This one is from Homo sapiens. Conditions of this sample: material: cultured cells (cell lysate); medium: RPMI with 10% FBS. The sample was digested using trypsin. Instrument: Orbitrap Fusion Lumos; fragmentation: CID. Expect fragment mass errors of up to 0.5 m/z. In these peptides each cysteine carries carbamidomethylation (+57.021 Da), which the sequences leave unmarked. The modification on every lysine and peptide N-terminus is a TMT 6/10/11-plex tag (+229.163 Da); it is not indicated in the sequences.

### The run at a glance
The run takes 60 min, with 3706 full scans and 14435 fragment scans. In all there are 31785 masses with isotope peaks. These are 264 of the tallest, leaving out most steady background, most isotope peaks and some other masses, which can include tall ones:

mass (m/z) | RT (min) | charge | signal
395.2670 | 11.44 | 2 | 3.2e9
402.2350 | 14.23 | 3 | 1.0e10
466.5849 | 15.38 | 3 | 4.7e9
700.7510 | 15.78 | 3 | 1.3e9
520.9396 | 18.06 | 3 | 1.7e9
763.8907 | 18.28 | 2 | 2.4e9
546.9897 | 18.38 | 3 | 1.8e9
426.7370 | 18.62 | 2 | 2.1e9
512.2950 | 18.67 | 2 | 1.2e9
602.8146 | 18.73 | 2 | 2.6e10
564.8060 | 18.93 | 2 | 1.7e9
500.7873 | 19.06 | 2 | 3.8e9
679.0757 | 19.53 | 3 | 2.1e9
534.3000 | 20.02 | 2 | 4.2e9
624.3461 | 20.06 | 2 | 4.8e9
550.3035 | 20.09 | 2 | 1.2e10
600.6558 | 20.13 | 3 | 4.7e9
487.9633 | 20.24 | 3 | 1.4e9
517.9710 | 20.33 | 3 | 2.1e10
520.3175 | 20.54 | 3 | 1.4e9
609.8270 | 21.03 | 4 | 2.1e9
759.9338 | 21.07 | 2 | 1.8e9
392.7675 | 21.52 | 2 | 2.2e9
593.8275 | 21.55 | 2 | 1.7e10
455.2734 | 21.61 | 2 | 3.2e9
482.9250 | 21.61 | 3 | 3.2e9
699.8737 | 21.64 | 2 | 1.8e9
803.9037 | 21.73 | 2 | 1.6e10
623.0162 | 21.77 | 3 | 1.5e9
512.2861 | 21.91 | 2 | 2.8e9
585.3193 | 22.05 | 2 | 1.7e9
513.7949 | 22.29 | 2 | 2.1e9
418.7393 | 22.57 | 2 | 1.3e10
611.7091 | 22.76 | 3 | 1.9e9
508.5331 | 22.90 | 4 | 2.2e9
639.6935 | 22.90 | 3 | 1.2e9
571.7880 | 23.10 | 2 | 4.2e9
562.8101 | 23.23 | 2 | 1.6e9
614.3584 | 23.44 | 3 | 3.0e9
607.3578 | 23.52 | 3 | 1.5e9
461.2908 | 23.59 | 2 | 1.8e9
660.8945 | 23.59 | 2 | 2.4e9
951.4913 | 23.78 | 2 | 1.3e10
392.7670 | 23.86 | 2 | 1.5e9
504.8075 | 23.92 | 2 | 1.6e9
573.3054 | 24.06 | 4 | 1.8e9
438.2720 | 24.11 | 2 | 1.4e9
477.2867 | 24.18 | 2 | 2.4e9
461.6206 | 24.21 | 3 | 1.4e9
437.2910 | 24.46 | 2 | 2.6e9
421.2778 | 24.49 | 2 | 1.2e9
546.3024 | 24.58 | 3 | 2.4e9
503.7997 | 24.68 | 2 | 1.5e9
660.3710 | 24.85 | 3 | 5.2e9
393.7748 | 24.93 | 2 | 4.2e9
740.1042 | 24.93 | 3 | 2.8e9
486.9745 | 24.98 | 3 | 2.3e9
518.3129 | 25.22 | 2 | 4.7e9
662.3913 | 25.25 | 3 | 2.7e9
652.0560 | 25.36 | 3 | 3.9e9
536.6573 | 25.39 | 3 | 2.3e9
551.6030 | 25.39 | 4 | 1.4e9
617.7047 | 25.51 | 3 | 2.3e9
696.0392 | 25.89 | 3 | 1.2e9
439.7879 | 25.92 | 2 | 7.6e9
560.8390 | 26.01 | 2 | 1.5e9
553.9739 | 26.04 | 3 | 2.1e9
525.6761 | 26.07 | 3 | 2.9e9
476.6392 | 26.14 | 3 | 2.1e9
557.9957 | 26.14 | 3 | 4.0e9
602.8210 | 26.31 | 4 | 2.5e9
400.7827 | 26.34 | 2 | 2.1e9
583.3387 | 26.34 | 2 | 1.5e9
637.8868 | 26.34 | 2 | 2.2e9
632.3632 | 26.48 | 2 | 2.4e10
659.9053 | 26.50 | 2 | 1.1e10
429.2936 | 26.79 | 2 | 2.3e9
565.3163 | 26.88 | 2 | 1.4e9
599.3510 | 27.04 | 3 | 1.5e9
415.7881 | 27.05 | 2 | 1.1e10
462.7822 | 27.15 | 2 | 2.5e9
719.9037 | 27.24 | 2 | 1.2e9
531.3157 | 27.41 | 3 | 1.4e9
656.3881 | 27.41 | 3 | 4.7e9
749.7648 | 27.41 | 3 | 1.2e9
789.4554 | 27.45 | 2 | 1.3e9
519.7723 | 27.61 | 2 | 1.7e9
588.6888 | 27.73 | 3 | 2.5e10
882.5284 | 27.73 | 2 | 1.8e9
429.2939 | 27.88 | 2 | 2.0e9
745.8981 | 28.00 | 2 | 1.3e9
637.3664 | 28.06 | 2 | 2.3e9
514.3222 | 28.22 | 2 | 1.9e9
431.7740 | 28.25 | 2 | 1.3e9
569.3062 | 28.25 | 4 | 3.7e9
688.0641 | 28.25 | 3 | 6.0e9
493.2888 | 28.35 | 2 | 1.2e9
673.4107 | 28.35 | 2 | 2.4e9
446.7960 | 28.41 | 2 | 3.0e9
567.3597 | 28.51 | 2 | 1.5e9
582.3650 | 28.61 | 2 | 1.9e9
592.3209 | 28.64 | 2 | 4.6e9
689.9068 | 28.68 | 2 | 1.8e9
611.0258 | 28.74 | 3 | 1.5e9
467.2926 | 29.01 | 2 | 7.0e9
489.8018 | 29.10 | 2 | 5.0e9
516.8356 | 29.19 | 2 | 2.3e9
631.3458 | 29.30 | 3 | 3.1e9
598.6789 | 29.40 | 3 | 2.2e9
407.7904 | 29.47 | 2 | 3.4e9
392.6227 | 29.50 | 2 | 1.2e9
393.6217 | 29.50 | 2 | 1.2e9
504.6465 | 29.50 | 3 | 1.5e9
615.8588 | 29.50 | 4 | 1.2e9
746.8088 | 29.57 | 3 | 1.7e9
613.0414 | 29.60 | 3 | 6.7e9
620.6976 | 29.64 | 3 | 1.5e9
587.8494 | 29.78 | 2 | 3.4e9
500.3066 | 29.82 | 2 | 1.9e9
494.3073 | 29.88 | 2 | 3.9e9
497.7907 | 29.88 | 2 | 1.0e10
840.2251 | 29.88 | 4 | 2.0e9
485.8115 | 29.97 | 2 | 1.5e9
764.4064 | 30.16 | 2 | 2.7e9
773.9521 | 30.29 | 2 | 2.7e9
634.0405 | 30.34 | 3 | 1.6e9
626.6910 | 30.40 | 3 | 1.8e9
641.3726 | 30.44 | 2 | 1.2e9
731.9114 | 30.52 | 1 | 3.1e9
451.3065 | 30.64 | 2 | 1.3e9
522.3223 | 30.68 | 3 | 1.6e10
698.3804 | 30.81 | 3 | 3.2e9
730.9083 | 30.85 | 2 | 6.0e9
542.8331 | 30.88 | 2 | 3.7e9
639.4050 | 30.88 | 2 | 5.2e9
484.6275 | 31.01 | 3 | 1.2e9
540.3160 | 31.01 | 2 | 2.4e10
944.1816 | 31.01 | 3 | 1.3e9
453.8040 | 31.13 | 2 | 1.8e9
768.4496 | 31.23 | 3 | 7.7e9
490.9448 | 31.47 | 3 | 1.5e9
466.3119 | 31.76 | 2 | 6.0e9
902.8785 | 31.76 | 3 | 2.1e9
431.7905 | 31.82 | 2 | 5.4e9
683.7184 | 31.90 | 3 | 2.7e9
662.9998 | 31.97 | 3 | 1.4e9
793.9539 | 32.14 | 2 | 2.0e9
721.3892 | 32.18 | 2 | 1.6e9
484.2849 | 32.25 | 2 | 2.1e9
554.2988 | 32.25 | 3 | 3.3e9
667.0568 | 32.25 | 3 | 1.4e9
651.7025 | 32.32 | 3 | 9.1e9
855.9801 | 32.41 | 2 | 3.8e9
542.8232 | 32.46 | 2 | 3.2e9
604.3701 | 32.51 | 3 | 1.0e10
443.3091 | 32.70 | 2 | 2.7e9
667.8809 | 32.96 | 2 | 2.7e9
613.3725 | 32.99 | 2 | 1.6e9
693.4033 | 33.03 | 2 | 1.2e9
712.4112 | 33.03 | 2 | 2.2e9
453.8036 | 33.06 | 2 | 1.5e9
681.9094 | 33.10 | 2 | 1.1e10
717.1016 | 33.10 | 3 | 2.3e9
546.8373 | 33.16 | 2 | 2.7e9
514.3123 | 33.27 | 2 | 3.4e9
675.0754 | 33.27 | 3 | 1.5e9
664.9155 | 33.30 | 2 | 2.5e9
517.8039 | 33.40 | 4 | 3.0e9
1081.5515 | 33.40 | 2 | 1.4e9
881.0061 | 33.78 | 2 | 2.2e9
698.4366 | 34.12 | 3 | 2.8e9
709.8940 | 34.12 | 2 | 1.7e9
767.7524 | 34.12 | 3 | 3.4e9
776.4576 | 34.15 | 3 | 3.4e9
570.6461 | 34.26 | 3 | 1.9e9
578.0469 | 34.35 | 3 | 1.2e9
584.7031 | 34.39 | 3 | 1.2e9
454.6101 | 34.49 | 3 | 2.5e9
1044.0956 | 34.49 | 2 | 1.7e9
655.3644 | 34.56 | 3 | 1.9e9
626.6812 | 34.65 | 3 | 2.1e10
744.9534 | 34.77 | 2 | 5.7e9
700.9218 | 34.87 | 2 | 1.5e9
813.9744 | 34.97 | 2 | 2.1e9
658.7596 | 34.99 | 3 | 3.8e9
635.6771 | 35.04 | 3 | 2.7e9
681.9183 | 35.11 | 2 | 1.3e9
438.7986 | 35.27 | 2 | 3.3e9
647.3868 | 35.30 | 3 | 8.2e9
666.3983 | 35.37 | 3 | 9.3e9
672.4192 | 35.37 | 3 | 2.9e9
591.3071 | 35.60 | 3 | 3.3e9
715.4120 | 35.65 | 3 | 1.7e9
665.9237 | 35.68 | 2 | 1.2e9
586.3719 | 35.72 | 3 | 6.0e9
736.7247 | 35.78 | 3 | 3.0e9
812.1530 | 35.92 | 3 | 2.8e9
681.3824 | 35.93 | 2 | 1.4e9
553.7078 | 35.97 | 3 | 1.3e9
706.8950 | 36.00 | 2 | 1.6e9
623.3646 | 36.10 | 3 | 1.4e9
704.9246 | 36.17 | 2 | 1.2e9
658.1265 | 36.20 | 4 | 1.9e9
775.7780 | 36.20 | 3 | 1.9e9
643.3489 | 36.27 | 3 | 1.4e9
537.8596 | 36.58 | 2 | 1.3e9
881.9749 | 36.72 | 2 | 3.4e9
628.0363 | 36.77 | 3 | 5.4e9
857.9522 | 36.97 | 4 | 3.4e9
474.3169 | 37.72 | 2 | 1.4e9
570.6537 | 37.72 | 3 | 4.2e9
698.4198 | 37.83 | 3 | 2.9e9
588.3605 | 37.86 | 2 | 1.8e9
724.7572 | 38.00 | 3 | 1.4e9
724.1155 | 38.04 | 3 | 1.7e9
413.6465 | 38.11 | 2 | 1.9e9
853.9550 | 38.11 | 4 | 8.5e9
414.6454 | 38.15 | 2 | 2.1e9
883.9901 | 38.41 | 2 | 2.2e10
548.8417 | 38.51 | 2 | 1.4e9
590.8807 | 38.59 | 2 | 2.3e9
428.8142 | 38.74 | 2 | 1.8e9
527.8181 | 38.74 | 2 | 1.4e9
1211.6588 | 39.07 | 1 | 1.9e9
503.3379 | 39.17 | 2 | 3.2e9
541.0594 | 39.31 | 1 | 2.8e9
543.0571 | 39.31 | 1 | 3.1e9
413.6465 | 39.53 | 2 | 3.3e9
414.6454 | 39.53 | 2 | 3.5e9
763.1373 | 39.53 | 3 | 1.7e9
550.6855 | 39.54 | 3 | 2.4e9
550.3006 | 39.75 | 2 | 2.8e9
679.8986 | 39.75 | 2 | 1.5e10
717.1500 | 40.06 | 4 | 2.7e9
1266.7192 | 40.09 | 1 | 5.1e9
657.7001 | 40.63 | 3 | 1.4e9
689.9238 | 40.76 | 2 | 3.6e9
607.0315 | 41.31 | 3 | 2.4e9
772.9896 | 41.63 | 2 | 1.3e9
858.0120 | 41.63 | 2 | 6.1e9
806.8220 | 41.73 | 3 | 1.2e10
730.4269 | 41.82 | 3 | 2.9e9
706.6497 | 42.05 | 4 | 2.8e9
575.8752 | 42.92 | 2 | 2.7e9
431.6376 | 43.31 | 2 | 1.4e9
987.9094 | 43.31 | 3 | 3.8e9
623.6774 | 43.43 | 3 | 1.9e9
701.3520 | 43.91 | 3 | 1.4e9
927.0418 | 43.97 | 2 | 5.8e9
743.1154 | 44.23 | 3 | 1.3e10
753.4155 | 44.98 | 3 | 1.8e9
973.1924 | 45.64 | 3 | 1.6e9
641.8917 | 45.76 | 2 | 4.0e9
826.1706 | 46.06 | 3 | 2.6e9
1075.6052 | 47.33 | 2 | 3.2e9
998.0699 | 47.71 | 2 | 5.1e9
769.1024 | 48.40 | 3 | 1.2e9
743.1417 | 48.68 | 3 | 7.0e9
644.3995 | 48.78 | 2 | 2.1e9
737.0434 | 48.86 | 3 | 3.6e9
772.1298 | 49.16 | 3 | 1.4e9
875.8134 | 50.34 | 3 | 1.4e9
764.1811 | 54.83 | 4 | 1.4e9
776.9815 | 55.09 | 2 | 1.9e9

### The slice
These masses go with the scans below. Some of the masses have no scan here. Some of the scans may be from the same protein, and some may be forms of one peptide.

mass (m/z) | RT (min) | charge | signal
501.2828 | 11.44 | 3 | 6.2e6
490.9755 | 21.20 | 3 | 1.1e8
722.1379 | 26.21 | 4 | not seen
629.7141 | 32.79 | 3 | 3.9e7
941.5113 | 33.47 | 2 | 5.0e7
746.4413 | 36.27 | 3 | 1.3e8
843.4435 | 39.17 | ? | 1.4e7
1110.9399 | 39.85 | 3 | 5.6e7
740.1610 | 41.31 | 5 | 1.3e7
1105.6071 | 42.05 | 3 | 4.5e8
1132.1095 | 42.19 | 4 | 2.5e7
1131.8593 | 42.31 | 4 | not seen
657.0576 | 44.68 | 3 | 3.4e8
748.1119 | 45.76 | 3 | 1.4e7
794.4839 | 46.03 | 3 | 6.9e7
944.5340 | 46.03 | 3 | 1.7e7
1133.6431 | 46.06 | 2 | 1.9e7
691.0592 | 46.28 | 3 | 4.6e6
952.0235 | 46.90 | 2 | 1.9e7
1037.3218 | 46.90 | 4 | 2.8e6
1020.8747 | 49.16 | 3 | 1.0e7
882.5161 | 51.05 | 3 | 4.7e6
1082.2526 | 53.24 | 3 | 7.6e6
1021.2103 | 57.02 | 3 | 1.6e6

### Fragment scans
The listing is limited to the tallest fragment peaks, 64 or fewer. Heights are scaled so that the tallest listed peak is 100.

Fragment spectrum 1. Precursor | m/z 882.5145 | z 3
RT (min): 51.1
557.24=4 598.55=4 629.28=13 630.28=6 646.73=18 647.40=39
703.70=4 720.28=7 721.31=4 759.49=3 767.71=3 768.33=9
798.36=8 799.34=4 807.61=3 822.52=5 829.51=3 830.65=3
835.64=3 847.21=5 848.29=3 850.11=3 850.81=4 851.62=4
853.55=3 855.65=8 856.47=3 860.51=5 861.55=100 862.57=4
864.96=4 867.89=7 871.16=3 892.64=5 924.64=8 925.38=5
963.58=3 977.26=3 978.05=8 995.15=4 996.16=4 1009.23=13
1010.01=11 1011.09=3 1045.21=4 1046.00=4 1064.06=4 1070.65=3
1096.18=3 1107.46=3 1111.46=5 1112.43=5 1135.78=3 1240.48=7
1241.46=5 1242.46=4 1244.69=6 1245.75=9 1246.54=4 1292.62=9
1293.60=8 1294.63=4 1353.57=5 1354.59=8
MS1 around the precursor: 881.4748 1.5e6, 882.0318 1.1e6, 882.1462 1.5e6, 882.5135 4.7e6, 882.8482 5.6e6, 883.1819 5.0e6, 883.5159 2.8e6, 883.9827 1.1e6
Matched peaks: 1292.62 (y7); 646.73 (y7^2); 768.33 (y9^2); 963.58 (y12^2); 557.24 (b3); 720.28 (b4); 1111.46 (b7); 1240.48 (b8); 1353.57 (b9); 721.31 (b4 M+1); 1112.43 (b7 M+1); 1241.46 (b8 M+1); 1293.60 (y7 M+1)
Leading candidate: TLIYYLDEIPPKFSMK (90%)

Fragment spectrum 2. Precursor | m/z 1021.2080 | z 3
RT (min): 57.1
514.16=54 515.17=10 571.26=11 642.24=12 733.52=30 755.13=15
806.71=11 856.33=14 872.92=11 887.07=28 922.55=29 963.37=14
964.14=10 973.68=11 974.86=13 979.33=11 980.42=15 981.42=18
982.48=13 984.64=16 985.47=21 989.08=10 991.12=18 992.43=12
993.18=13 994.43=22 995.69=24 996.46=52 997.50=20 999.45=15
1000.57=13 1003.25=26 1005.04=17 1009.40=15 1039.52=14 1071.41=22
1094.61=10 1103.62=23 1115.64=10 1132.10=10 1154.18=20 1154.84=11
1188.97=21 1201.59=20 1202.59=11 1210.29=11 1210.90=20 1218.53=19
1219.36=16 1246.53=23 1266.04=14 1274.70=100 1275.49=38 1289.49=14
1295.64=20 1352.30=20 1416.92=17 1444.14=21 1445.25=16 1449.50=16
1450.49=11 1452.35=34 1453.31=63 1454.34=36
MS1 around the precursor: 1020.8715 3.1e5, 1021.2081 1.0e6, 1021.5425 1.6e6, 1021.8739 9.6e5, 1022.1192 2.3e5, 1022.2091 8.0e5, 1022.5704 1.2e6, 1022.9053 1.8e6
Matched peaks: 514.16 (y4); 642.24 (y5); 856.33 (y7); 984.64 (y8); 1071.41 (y9); 1218.53 (y10); 1289.49 (y11); 1449.50 (y12); 1115.64 (y16^2); 1188.97 (y17^2); 1295.64 (y19^2); 1352.30 (y20^2); 571.26 (b3); 733.52 (b8^2); 887.07 (b10^2); 922.55 (b11^2); 996.46 (b12^2); 1039.52 (b13^2); 1103.62 (b14^2); 1154.18 (b15^2); 1210.90 (b16^2); 1274.70 (b17^2); 1444.14 (b20^2); 515.17 (y4 M+1); 1219.36 (y10 M+1); 1450.49 (y12 M+1)
Leading candidate: ELVNFFKEFCAFSQTLQPQNR (99%)

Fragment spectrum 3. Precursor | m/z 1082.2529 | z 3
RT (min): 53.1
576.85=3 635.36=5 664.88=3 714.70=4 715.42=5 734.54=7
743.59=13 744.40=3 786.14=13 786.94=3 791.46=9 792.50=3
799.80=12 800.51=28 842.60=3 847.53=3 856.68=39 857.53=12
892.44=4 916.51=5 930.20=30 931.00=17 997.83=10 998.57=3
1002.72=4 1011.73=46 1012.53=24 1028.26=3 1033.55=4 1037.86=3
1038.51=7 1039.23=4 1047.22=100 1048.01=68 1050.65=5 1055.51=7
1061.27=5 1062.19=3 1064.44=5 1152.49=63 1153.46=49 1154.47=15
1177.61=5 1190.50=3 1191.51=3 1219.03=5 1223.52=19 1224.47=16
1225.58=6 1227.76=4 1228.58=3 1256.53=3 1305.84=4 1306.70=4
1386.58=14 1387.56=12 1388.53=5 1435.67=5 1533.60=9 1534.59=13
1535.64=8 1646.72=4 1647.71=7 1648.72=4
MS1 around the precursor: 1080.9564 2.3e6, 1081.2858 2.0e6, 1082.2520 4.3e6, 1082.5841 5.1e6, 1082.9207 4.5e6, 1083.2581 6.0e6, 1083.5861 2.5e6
Matched peaks: 635.36 (y3); 791.46 (y5); 892.44 (y6); 1055.51 (y7); 1152.49 (y8); 576.85 (y8^2); 1223.52 (y9); 1386.58 (y10); 1533.60 (y11); 1646.72 (y12); 1190.50 (b8); 743.59 (b11^2); 799.80 (b12^2); 856.68 (b13^2); 930.20 (b14^2); 1011.73 (b15^2); 1047.22 (b16^2); 1227.76 (b19^2); 1305.84 (b21^2); 792.50 (y5 M+1); 1153.46 (y8 M+1); 1191.51 (b8 M+1); 1224.47 (y9 M+1); 1387.56 (y10 M+1)
Leading candidate: LLEQFVCAHTGIIFYAPYTGVCVK (99%)

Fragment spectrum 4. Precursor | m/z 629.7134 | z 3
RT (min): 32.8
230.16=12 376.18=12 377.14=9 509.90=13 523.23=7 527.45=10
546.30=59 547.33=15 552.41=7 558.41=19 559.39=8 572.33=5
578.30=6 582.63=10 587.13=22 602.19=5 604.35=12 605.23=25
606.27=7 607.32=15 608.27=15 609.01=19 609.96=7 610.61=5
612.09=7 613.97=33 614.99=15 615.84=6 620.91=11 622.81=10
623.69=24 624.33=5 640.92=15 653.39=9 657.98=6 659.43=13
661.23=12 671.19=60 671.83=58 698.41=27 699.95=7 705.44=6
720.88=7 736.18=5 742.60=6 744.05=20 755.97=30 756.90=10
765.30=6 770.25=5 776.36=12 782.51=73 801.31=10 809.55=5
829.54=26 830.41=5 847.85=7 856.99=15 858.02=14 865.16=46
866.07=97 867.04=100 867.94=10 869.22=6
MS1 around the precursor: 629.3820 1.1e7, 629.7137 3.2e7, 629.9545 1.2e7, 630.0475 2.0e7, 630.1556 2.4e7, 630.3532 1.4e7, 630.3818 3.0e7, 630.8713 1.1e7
Matched peaks: 376.18 (y1); 546.30 (y3); 661.23 (y4); 509.90 (y5^2); 640.92 (y7^2); 705.44 (y8^2); 755.97 (y9^2); 607.32 (b3); 770.25 (b4); 613.97 (b6^2); 671.19 (b7^2); 699.95 (b8^2); 547.33 (y3 M+1)
Leading candidate: FTEYVKDGLK (99%)

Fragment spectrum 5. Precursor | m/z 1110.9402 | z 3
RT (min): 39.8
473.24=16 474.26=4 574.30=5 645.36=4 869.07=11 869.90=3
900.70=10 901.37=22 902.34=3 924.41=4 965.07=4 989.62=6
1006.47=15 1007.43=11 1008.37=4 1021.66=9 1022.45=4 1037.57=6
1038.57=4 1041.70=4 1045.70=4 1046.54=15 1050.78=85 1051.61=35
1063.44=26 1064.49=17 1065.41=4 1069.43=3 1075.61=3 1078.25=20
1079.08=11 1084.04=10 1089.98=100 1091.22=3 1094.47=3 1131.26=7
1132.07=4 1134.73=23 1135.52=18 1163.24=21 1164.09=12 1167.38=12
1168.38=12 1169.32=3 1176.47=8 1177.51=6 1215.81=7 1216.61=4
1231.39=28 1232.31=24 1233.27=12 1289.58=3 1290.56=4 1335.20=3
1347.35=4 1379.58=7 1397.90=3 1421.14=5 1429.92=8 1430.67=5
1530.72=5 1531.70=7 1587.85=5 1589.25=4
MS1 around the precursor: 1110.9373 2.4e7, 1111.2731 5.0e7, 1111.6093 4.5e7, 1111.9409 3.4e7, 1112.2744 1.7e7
Matched peaks: 473.24 (y2); 574.30 (y3); 645.36 (y4); 1006.47 (y7); 1063.44 (y8); 1176.47 (y9); 1289.58 (y10); 1530.72 (y12); 1050.78 (y15^2); 1215.81 (y18^2); 901.37 (b5); 1231.39 (b8); 900.70 (b11^2); 965.07 (b12^2); 1021.66 (b13^2); 1078.25 (b14^2); 1134.73 (b15^2); 1046.54 (y8-NH3); 1163.24 (b16^2 or y17-H2O^2); 902.34 (b5 M+1); 1007.43 (y7 M+1); 1064.49 (y8 M+1); 1177.51 (y9 M+1); 1232.31 (b8 M+1)
Leading candidate: DFM[Oxidation]YVSQDPKDQLLLGPTYATPK (99%)

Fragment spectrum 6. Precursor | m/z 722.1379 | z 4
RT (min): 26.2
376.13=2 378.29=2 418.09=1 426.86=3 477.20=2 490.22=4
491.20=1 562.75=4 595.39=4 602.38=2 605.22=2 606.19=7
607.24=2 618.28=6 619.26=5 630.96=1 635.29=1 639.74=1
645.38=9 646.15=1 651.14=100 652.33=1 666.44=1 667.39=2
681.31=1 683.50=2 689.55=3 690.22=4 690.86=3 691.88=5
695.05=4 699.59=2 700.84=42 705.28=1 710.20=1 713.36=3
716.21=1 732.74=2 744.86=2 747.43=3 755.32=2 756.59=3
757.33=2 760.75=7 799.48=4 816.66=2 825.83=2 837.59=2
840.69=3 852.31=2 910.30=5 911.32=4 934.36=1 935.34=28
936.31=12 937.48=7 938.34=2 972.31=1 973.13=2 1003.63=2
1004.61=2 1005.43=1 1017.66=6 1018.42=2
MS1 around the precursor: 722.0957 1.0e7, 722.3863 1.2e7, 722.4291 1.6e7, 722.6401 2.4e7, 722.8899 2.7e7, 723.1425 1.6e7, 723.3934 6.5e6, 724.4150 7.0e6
Matched peaks: 490.22 (y2); 618.28 (y3); 852.31 (y5); 651.14 (y13^3); 606.19 (b4); 935.34 (b7); 744.86 (b10^2); 1017.66 (b15^2); 645.38 (y13-H2O^3 or y13-NH3^3); 607.24 (b4 M+1); 936.31 (b7 M+1)
Leading candidate: GGFDLTDPVKQGAECPHQNK (99%)

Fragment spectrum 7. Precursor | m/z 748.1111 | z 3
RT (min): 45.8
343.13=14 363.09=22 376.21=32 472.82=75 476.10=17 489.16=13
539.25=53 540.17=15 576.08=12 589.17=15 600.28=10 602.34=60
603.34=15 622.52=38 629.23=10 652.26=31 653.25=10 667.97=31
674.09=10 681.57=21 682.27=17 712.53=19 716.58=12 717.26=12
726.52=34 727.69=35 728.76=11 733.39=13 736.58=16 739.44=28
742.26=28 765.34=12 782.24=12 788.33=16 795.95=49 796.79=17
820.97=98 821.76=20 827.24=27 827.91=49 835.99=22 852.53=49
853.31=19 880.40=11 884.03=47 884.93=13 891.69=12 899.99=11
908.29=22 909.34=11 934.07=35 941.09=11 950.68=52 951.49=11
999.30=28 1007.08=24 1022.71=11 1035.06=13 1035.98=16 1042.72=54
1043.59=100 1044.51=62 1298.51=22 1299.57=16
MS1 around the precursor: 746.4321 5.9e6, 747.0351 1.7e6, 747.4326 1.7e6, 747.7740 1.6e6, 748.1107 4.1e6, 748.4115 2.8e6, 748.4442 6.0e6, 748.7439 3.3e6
Matched peaks: 376.21 (y1); 489.16 (y2); 602.34 (y3); 717.26 (y4); 788.33 (y5); 472.82 (y6^2); 622.52 (y9^2); 835.99 (y13^2); 899.99 (y14^2); 950.68 (y15^2); 343.13 (b1); 629.23 (b4); 999.30 (b7); 1298.51 (b10); 727.69 (b11^2); 820.97 (b13^2); 934.07 (b15^2); 603.34 (y3 M+1); 1299.57 (b10 M+1)
Leading candidate: LTQGLQEALDRADLLK (99%)

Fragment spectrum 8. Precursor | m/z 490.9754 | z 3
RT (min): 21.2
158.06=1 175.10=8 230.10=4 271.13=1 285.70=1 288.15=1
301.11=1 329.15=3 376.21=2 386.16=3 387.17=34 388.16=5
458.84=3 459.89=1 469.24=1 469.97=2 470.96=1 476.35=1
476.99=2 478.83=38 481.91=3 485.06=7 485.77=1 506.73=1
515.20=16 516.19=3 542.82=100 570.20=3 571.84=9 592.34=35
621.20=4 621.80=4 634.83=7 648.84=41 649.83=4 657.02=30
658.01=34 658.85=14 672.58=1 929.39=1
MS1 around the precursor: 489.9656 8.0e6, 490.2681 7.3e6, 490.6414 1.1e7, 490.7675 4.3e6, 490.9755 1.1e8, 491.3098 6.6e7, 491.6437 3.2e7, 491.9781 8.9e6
Matched peaks: 175.10 (y1); 288.15 (y2); 387.17 (y3); 478.83 (y6^2); 571.84 (y8^2); 329.15 (b1); 386.16 (b2); 515.20 (b3); 542.82 (b6^2); 592.34 (b7^2); 648.84 (b8^2); 388.16 (y3 M+1); 516.19 (b3 M+1)
Leading candidate: VGEPKDVIR (99%)

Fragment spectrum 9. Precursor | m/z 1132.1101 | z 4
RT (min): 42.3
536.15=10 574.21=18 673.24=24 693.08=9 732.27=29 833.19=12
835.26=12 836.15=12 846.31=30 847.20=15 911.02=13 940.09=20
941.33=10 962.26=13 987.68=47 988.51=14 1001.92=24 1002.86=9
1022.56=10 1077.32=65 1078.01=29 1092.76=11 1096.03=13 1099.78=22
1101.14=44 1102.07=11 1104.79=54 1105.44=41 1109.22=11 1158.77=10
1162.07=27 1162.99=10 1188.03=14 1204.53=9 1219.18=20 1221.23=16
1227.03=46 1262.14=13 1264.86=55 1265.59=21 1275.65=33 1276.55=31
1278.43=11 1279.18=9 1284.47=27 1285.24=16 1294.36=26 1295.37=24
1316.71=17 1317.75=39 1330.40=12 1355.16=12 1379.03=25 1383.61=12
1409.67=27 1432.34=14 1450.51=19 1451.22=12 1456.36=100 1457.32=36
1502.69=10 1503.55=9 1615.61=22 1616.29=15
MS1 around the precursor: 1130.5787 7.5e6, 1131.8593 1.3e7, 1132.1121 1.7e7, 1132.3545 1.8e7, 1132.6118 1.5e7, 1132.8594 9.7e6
Matched peaks: 536.15 (y2); 732.27 (y4); 846.31 (y5); 1316.71 (y7); 987.68 (y13^2); 1158.77 (y16^2); 911.02 (y18^3); 1409.67 (y19^2); 940.09 (y19^3); 1001.92 (y21^3); 1615.61 (y23^2); 1077.32 (y23^3); 1188.03 (y26^3); 1284.47 (y28^3); 1355.16 (y30^3); 574.21 (b3); 673.24 (b4); 833.19 (b5); 962.26 (b6); 1294.36 (b9); 1104.79 (b16^2); 1162.07 (b17^2); 1219.18 (b18^2); 1275.65 (b19^2); 1264.86 (b28^3); 1101.14 (y24^3 or y15^2); 847.20 (y5 M+1); 1295.37 (b9 M+1)
Leading candidate: CALVCECTAPESVSGKDNLPFLNSVLKNPVCK with an M+2 precursor (98%)

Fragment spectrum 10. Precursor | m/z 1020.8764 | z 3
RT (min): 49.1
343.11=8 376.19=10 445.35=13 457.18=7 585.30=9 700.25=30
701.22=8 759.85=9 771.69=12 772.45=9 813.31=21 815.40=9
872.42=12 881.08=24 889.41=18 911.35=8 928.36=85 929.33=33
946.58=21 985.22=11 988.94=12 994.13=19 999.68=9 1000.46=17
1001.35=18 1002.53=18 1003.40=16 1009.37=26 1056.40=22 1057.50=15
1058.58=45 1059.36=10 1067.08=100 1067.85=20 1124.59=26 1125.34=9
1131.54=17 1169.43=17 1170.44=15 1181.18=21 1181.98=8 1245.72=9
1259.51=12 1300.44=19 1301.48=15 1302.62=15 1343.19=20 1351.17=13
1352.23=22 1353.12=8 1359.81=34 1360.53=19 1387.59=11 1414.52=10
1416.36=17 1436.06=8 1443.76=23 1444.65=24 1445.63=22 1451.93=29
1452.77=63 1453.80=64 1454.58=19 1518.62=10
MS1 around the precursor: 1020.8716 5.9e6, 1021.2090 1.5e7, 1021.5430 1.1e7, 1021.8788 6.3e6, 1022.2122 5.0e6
Matched peaks: 376.19 (y1); 889.41 (y5); 445.35 (y5^2); 1131.54 (y7); 1259.51 (y8); 1387.59 (y9); 1518.62 (y10); 759.85 (y10^2); 881.08 (y12^2); 946.58 (y13^2); 1067.08 (y15^2); 1124.59 (y16^2); 1181.18 (y17^2); 1245.72 (y18^2); 1302.62 (y19^2); 1359.81 (y20^2); 343.11 (b1); 457.18 (b2); 700.25 (b4); 813.31 (b5); 928.36 (b6); 1056.40 (b7); 1169.43 (b8); 1300.44 (b9); 1414.52 (b10); 771.69 (b11^2); 1343.19 (b20^2); 1000.46 (y6-H2O); 911.35 (b6-NH3); 701.22 (b4 M+1); 929.33 (b6 M+1); 1057.50 (b7 M+1); 1170.44 (b8 M+1); 1301.48 (b9 M+1)
Leading candidate: INNEIDQLMNQMQQIETQQRK (99%)

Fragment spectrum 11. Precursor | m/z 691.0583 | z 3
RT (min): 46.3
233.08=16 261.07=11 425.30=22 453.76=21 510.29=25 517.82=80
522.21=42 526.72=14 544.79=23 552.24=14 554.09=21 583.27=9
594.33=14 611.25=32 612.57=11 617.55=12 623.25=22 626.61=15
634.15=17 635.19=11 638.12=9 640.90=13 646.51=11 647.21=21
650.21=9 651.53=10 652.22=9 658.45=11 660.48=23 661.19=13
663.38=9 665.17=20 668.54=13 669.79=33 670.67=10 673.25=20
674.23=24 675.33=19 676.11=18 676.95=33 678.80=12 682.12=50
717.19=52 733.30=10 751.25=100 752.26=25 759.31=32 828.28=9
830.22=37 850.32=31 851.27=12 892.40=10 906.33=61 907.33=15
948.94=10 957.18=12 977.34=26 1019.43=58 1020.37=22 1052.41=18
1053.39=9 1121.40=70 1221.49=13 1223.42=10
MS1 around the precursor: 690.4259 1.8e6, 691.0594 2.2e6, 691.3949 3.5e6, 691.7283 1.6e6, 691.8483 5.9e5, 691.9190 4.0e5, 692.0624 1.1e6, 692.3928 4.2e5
Matched peaks: 522.21 (y4); 623.25 (y5); 751.25 (y7); 850.32 (y8); 1052.41 (y9); 526.72 (y9^2); 583.27 (y10^2); 759.31 (b5); 906.33 (b6); 1019.43 (b7); 1221.49 (b8); 611.25 (b8^2); 661.19 (b9^2); 892.40 (b14^2); 948.94 (b15^2); 733.30 (y7-H2O); 752.26 (y7 M+1); 851.27 (y8 M+1); 907.33 (b6 M+1); 1020.37 (b7 M+1); 1053.39 (y9 M+1)
Leading candidate: LTDSLFLW[Oxidation]VGATPHLR (90%)

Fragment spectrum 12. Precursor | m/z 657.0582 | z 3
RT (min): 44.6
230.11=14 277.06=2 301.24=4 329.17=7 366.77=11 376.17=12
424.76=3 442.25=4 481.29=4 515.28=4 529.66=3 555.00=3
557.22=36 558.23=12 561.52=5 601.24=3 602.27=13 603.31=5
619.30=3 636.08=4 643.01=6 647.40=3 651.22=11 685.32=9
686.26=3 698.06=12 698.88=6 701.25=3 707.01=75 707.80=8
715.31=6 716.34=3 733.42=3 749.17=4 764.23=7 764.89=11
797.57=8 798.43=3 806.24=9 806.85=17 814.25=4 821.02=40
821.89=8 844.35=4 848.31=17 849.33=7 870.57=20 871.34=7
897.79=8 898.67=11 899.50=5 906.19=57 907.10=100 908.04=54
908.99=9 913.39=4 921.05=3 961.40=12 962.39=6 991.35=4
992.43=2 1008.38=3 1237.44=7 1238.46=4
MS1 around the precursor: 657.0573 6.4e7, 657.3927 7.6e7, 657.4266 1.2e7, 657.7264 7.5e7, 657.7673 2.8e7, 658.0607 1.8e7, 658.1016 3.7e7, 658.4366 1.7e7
Matched peaks: 376.17 (y1); 619.30 (y3); 366.77 (y4^2); 643.01 (y8^2); 707.01 (y9^2); 764.89 (y10^2); 821.02 (y11^2); 329.17 (b1); 442.25 (b2); 557.22 (b3); 685.32 (b4); 848.31 (b5); 961.40 (b6); 481.29 (b6^2); 1237.44 (b8); 797.57 (b11^2); 515.28 (y2-NH3); 601.24 (y3-H2O); 602.27 (y3-NH3); 715.31 (y4-NH3); 844.35 (y5-NH3); 651.22 (precursor-H2O^3); 558.23 (b3 M+1); 603.31 (y3-NH3 M+1); 686.26 (b4 M+1); 716.34 (y4-NH3 M+1); 849.33 (b5 M+1); 962.39 (b6 M+1); 1238.46 (b8 M+1)
Leading candidate: VLDQYIFELSRK (99%)

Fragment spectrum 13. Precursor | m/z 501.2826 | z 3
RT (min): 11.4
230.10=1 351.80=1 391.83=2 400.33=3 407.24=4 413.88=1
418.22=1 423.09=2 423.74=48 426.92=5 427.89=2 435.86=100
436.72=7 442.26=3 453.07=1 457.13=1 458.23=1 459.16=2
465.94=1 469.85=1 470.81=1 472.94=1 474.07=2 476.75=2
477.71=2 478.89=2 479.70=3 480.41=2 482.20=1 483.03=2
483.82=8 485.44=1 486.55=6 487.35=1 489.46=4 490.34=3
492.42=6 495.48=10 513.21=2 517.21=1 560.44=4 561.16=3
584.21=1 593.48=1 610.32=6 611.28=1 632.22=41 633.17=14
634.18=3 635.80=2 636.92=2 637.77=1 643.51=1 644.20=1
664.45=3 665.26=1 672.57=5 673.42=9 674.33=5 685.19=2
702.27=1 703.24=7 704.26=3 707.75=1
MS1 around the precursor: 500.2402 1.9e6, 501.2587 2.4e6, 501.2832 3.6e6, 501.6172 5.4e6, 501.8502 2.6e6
Matched peaks: 435.86 (y9^2); 632.22 (b4); 703.24 (b5); 664.45 (b12^2); 495.48 (precursor-H2O^3); 633.17 (b4 M+1); 704.26 (b5 M+1)
Leading candidate: STVDAPTAAGR[Methyl]GR (85%)

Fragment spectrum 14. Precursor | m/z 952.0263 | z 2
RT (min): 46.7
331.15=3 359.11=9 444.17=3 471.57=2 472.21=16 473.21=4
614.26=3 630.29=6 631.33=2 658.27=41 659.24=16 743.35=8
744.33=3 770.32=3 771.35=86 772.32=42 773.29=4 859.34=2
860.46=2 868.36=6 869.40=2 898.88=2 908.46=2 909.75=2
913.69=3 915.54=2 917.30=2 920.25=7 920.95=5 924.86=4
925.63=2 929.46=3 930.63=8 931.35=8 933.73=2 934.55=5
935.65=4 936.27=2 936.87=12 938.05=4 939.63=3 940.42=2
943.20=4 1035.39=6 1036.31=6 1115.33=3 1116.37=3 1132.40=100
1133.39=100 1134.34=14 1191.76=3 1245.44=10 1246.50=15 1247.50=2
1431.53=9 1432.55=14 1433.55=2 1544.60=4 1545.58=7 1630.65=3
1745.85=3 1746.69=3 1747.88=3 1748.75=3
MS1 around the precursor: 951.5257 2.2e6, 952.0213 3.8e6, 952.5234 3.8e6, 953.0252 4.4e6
Matched peaks: 1035.39 (y8); 1132.40 (y9); 1245.44 (y10); 1431.53 (y11); 1544.60 (y12); 359.11 (b1); 472.21 (b2); 658.27 (b3); 771.35 (b4); 868.36 (b5); 920.25 (y7-H2O); 1115.33 (y9-NH3); 331.15 (a1); 444.17 (a2); 630.29 (a3); 743.35 (a4); 473.21 (b2 M+1); 659.24 (b3 M+1); 772.32 (b4 M+1); 869.40 (b5 M+1)
Leading candidate: EIWLPPPQFYEVR (98%)

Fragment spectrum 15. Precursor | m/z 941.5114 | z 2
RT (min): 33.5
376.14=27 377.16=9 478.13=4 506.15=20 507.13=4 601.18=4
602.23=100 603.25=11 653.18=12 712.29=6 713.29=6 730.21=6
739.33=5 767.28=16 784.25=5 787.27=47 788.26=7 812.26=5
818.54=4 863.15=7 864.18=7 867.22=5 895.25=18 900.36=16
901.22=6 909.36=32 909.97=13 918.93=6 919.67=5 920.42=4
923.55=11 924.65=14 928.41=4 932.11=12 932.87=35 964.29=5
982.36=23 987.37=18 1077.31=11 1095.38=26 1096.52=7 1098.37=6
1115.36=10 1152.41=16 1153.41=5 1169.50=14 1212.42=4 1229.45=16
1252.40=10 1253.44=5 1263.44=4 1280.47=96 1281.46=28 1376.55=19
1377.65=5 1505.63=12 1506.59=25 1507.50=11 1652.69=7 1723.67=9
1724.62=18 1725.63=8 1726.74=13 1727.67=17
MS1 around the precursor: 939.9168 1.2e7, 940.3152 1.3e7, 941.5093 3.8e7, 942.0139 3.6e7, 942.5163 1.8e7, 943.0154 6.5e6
Matched peaks: 376.14 (y1); 602.23 (y3); 730.21 (y4); 787.27 (y5); 900.36 (y6); 987.37 (y7); 1115.36 (y8); 1229.45 (y9); 1376.55 (y10); 1505.63 (y11); 506.15 (b2); 653.18 (b3); 767.28 (b4); 895.25 (b5); 982.36 (b6); 1095.38 (b7); 1152.41 (b8); 1280.47 (b9); 1506.59 (b11); 712.29 (y4-H2O); 713.29 (y4-NH3); 1098.37 (y8-NH3); 1212.42 (y9-NH3); 964.29 (b6-H2O); 1077.31 (b7-H2O); 1263.44 (b9-NH3); 478.13 (a2); 739.33 (a4); 867.22 (a5); 932.11 (precursor-H2O^2); 507.13 (b2 M+1); 603.25 (y3 M+1); 788.26 (y5 M+1); 901.22 (y6 M+1); 1096.52 (b7 M+1); 1153.41 (b8 M+1); 1281.46 (b9 M+1); 1507.50 (b11 M+1)
Leading candidate: FEFNQSLGQPEK (99%)

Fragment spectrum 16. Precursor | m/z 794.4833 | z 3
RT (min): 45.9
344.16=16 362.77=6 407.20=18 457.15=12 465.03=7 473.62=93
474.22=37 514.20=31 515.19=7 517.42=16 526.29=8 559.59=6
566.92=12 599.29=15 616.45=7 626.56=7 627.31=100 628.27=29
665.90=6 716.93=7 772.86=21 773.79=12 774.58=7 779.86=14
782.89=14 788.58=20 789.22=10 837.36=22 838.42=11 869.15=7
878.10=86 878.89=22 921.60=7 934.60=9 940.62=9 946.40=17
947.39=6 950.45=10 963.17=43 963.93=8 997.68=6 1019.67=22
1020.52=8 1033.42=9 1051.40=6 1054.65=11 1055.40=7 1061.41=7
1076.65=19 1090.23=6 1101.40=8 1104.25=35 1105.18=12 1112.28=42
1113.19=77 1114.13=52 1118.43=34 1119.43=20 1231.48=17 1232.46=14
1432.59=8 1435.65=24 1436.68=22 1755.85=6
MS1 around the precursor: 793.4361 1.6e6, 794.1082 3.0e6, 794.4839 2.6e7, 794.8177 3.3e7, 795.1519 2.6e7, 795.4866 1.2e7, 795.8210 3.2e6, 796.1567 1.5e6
Matched peaks: 946.40 (y6); 473.62 (y6^2); 1061.41 (y7); 1118.43 (y8); 559.59 (y8^2); 1231.48 (y9); 616.45 (y9^2); 665.90 (y10^2); 772.86 (y12^2); 878.10 (y14^2); 934.60 (y15^2); 963.17 (y16^2); 1019.67 (y17^2); 344.16 (b1); 457.15 (b2); 514.20 (b3); 627.31 (b4); 362.77 (b5^2); 837.36 (b6); 950.45 (b7); 1051.40 (b8); 526.29 (b8^2); 1435.65 (b12); 940.62 (b14^2); 997.68 (b15^2); 1054.65 (b16^2); 1104.25 (b17^2); 1101.40 (y8-NH3); 1033.42 (b8-H2O); 566.92 (b9-H2O^2); 599.29 (a4); 788.58 (precursor-H2O^3); 515.19 (b3 M+1); 628.27 (b4 M+1); 838.42 (b6 M+1); 947.39 (y6 M+1); 1119.43 (y8 M+1); 1232.46 (y9 M+1); 1436.68 (b12 M+1)
Leading candidate: NLGIPIITVLGDSKNNVR (99%)

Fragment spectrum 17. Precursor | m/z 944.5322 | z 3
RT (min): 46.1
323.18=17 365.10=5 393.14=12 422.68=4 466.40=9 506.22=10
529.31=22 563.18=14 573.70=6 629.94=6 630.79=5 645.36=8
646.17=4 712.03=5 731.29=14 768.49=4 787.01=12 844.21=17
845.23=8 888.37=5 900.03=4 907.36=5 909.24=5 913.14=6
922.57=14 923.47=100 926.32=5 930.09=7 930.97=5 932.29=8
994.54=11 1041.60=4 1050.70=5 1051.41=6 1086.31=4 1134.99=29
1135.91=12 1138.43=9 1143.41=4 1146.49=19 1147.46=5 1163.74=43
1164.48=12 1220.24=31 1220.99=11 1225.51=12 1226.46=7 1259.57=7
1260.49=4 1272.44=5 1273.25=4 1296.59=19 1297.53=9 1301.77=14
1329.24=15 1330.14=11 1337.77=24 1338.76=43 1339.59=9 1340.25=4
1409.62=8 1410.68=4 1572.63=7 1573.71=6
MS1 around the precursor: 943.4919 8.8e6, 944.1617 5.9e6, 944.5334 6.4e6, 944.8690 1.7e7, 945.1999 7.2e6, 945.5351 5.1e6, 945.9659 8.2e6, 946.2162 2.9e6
Matched peaks: 645.36 (y3); 323.18 (y3^2); 888.37 (y5); 1138.43 (y7); 1225.51 (y8); 1296.59 (y9); 1409.62 (y10); 1572.63 (y11); 787.01 (y11^2); 907.36 (y14^2); 994.54 (y16^2); 1134.99 (y19^2); 1163.74 (y20^2); 1220.24 (y21^2); 393.14 (b1); 506.22 (b2); 563.18 (b3); 731.29 (b5); 466.40 (b7^2); 1146.49 (b10); 1259.57 (b11); 768.49 (b13^2); 1329.24 (b21^2); 365.10 (a1); 646.17 (y3 M+1); 1147.46 (b10 M+1); 1226.46 (y8 M+1); 1260.49 (b11 M+1); 1297.53 (y9 M+1); 1410.68 (y10 M+1); 1573.71 (y11 M+1)
Leading candidate: YLGPAISSGAIYLASSYQDKLR (99%)

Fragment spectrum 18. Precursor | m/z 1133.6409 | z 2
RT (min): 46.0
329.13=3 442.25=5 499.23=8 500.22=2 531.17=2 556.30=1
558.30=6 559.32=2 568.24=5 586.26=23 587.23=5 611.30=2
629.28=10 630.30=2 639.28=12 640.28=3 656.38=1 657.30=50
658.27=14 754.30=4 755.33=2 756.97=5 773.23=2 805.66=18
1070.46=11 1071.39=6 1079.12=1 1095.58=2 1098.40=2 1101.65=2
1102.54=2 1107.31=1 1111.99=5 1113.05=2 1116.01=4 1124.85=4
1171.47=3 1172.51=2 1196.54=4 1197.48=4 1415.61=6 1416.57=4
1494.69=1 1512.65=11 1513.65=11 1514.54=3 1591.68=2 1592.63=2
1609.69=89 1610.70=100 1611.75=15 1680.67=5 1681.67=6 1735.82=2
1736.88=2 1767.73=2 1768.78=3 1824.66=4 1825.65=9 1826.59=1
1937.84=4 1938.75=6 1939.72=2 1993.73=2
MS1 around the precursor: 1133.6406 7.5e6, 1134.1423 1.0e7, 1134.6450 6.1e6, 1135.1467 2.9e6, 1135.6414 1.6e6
Matched peaks: 531.17 (y4); 773.23 (y6); 1070.46 (y9); 1171.47 (y10); 1415.61 (y12); 1512.65 (y13); 756.97 (y13^2); 1609.69 (y14); 805.66 (y14^2); 1680.67 (y15); 1767.73 (y16); 1937.84 (y18); 329.13 (b1); 442.25 (b2); 499.23 (b3); 586.26 (b4); 657.30 (b5); 754.30 (b6); 1095.58 (b9); 1196.54 (b10); 1735.82 (b15); 1494.69 (y13-H2O); 1592.63 (y14-NH3); 568.24 (b4-H2O); 639.28 (b5-H2O); 558.30 (a4); 629.28 (a5); 500.22 (b3 M+1); 587.23 (b4 M+1); 658.27 (b5 M+1); 1071.39 (y9 M+1); 1172.51 (y10 M+1); 1197.48 (b10 M+1); 1416.57 (y12 M+1); 1513.65 (y13 M+1); 1610.70 (y14 M+1); 1681.67 (y15 M+1); 1736.88 (b15 M+1); 1768.78 (y16 M+1)
Leading candidate: VLGSAPPPFTPSLLEQEVR (99%)

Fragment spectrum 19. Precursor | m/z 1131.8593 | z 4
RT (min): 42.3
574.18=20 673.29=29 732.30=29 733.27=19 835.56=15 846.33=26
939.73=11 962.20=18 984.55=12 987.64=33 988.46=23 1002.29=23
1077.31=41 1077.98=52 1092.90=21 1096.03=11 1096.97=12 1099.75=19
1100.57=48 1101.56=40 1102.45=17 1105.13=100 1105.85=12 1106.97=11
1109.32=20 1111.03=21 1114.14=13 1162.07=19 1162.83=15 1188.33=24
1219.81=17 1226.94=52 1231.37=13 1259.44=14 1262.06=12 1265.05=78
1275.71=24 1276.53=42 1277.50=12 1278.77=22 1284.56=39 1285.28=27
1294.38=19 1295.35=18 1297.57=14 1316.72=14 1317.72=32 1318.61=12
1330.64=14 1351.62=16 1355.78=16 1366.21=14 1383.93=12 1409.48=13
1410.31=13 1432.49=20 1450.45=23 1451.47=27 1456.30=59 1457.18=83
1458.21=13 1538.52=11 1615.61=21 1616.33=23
Matched peaks: 732.30 (y4); 846.33 (y5); 1316.72 (y7); 987.64 (y13^2); 1366.21 (y18^2); 1409.48 (y19^2); 1615.61 (y23^2); 1077.31 (y23^3); 1284.56 (y28^3); 1317.72 (y29^3); 574.18 (b3); 673.29 (b4); 962.20 (b6); 1294.38 (b9); 1162.07 (b17^2); 1275.71 (b19^2); 1226.94 (b27^3); 1265.05 (b28^3); 1276.53 (b9-H2O); 1277.50 (b9-H2O M+1); 1295.35 (b9 M+1)
Leading candidate: CALVCECTAPESVSGKDNLPFLNSVLKNPVCK with an M+1 precursor (75%) / CALVCECTAPESVSGKDN[Deamidated]LPFLNSVLKNPVCK (5%)

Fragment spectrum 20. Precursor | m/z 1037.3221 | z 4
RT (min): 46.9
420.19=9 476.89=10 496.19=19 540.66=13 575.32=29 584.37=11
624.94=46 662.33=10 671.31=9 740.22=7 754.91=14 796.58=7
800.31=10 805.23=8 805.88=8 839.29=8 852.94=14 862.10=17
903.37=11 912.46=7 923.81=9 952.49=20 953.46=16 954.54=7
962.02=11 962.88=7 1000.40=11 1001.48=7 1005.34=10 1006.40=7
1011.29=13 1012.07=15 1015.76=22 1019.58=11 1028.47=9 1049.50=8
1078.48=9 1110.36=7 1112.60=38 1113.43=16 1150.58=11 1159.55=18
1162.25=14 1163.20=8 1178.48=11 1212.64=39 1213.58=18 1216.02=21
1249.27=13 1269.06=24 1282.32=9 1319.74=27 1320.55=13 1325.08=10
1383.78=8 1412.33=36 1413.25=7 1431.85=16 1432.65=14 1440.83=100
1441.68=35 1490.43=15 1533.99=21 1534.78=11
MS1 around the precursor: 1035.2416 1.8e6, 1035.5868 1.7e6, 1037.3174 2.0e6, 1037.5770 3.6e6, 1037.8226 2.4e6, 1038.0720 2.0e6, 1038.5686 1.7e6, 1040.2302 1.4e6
Matched peaks: 671.31 (y6); 800.31 (y7); 1000.40 (y9); 1112.60 (y18^2); 1162.25 (y19^2); 1212.64 (y20^2); 1269.06 (y21^2); 1319.74 (y22^2); 1383.78 (y23^2); 1412.33 (y24^2); 1440.83 (y25^2); 1490.43 (y26^2); 1533.99 (y27^2); 496.19 (b2); 740.22 (b4); 839.29 (b5); 420.19 (b5^2); 952.49 (b6); 476.89 (b6^2); 540.66 (b7^2); 584.37 (b8^2); 662.33 (b10^2); 754.91 (b12^2); 862.10 (b14^2); 912.46 (b15^2); 962.02 (b16^2); 1012.07 (b24^3); 1159.55 (b28^3); 1178.48 (b29^3); 1249.27 (b31^3); 1282.32 (b32^3); 1431.85 (y25-H2O^2); 624.94 (b9-H2O^2); 575.32 (b3-H2O or b8-H2O^2); 1150.58 (b19^2 or b8-NH3); 1001.48 (y9 M+1)
Leading candidate: EHPFVLQSVGGQTLTVFTESSSDKLSLEGIVVQR (99%)

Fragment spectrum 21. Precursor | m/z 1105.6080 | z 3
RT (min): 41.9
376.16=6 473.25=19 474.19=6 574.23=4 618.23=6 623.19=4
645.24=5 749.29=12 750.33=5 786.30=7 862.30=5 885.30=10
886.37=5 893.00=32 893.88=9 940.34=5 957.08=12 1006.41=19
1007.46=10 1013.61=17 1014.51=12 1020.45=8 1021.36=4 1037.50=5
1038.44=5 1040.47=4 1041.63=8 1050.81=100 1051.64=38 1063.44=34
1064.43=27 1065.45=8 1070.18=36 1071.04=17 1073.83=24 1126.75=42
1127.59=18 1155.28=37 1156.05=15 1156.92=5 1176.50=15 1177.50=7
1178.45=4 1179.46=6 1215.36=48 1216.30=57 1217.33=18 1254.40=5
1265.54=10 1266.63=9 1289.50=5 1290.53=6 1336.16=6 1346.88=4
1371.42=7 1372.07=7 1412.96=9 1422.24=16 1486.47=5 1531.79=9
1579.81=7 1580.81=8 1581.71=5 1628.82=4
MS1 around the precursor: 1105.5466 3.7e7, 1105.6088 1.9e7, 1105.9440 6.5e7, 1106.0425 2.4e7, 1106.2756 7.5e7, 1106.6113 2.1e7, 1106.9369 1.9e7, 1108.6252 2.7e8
Relative to scan 5, the neutral mass is about 16.00 Da lighter. Shared peaks include scan 5's y2, y3, y4, y7, y8, y9, y10 and y15^2. Moved by the same mass, divided by the ion's charge: that scan's b5 to 885.30, b11^2 to 893.00, b12^2 to 957.08, b13^2 to 1013.61, b14^2 to 1070.18.
Matched peaks: 376.16 (y1); 473.25 (y2); 574.23 (y3); 645.24 (y4); 1006.41 (y7); 1063.44 (y8); 1176.50 (y9); 1289.50 (y10); 1050.81 (y15^2); 1265.54 (y19^2); 1346.88 (y20^2); 623.19 (b3); 786.30 (b4); 885.30 (b5); 893.00 (b11^2); 957.08 (b12^2); 1013.61 (b13^2); 1070.18 (b14^2); 1126.75 (b15^2); 1155.28 (b16^2); 1422.24 (b21^2); 1628.82 (y13-NH3); 1041.63 (y15-H2O^2); 1215.36 (b8 or y18^2); 886.37 (b5 M+1); 1007.46 (y7 M+1); 1064.43 (y8 M+1); 1177.50 (y9 M+1)
Leading candidate: DFMYVSQDPKDQLLLGPTYATPK (99%)

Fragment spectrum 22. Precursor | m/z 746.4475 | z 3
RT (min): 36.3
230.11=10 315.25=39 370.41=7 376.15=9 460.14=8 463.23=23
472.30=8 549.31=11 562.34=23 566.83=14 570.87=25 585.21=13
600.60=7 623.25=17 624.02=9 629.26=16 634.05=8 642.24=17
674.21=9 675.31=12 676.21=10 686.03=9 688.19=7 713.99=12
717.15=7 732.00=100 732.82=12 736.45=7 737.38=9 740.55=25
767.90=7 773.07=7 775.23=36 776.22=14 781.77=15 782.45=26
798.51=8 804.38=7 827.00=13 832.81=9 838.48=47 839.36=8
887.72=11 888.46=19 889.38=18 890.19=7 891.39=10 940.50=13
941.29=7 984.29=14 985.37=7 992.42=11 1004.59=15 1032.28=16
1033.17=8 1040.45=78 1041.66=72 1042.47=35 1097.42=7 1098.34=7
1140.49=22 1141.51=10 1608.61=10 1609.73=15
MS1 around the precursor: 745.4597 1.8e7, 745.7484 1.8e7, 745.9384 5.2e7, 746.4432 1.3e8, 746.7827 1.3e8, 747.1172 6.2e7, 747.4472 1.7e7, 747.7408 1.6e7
Matched peaks: 376.15 (y1); 463.23 (y2); 562.34 (y3); 675.31 (y4); 804.38 (y5); 891.39 (y6); 992.42 (y7); 732.00 (y9^2); 832.81 (y11^2); 460.14 (b2); 775.23 (b5); 566.83 (b6^2); 623.25 (b7^2); 674.21 (b8^2); 781.77 (b10^2); 838.48 (b11^2); 888.46 (b12^2); 642.24 (b4-H2O); 773.07 (b10-H2O^2); 740.55 (precursor-H2O^3); 776.22 (b5 M+1)
Leading candidate: TEISDKITSELVSK (99%)

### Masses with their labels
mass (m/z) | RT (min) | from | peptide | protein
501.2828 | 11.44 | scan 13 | STVDAPTAAGR[Methyl]GR | CCT7
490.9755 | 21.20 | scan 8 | VGEPKDVIR | CKAP5
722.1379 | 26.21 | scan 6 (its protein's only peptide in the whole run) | GGFDLTDPVKQGAECPHQNK | CEP192 (rests on one peptide)
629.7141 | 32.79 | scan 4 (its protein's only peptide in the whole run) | FTEYVKDGLK | TIMM21 (rests on one peptide)
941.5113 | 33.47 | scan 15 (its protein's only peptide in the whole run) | FEFNQSLGQPEK | USP28 (rests on one peptide)
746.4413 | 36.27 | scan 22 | TEISDKITSELVSK | CKAP5
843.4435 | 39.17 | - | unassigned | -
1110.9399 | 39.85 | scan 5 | DFM[Oxidation]YVSQDPKDQLLLGPTYATPK | HADHB
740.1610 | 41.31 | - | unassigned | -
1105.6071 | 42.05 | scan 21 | DFMYVSQDPKDQLLLGPTYATPK | HADHB
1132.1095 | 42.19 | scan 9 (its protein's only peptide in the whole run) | CALVCECTAPESVSGKDNLPFLNSVLKNPVCK with an M+2 precursor | INPP4B (rests on one peptide)
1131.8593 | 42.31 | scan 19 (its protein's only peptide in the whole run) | CALVCECTAPESVSGKDNLPFLNSVLKNPVCK with an M+1 precursor (uncertain) | INPP4B (rests on one peptide)
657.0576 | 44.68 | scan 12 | VLDQYIFELSRK | GC of Bos taurus, a contaminant
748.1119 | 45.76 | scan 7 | LTQGLQEALDRADLLK | CIT
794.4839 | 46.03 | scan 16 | NLGIPIITVLGDSKNNVR | CKAP5
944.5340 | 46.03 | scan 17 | YLGPAISSGAIYLASSYQDKLR | CIT
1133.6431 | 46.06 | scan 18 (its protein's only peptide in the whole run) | VLGSAPPPFTPSLLEQEVR | MISP3 (rests on one peptide)
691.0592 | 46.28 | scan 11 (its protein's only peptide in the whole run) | LTDSLFLW[Oxidation]VGATPHLR | PSMG4 (rests on one peptide)
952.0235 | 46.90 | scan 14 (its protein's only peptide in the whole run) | EIWLPPPQFYEVR | NUDT19 (rests on one peptide)
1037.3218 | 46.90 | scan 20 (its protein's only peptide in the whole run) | EHPFVLQSVGGQTLTVFTESSSDKLSLEGIVVQR | GTF2F2 (rests on one peptide)
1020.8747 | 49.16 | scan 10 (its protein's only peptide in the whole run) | INNEIDQLMNQMQQIETQQRK | SMC3 (rests on one peptide)
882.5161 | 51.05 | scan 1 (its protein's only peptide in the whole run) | TLIYYLDEIPPKFSMK | TACSTD2 (rests on one peptide)
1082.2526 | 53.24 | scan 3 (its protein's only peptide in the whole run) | LLEQFVCAHTGIIFYAPYTGVCVK | MRPS18B (rests on one peptide)
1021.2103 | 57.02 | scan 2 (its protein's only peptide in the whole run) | ELVNFFKEFCAFSQTLQPQNR | PPP4R3B (rests on one peptide)

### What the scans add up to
- Scans 7 and 17: 2 peptides of Citron Rho-interacting kinase (CIT, O14578). These scans cover residues 1173-1188 and 1873-1894 of its 2027 residues.
- Scans 8, 16 and 22: 3 peptides of Cytoskeleton-associated protein 5 (CKAP5, Q14008). These scans cover residues 855-868, 941-958 and 1298-1306 of its 2032 residues.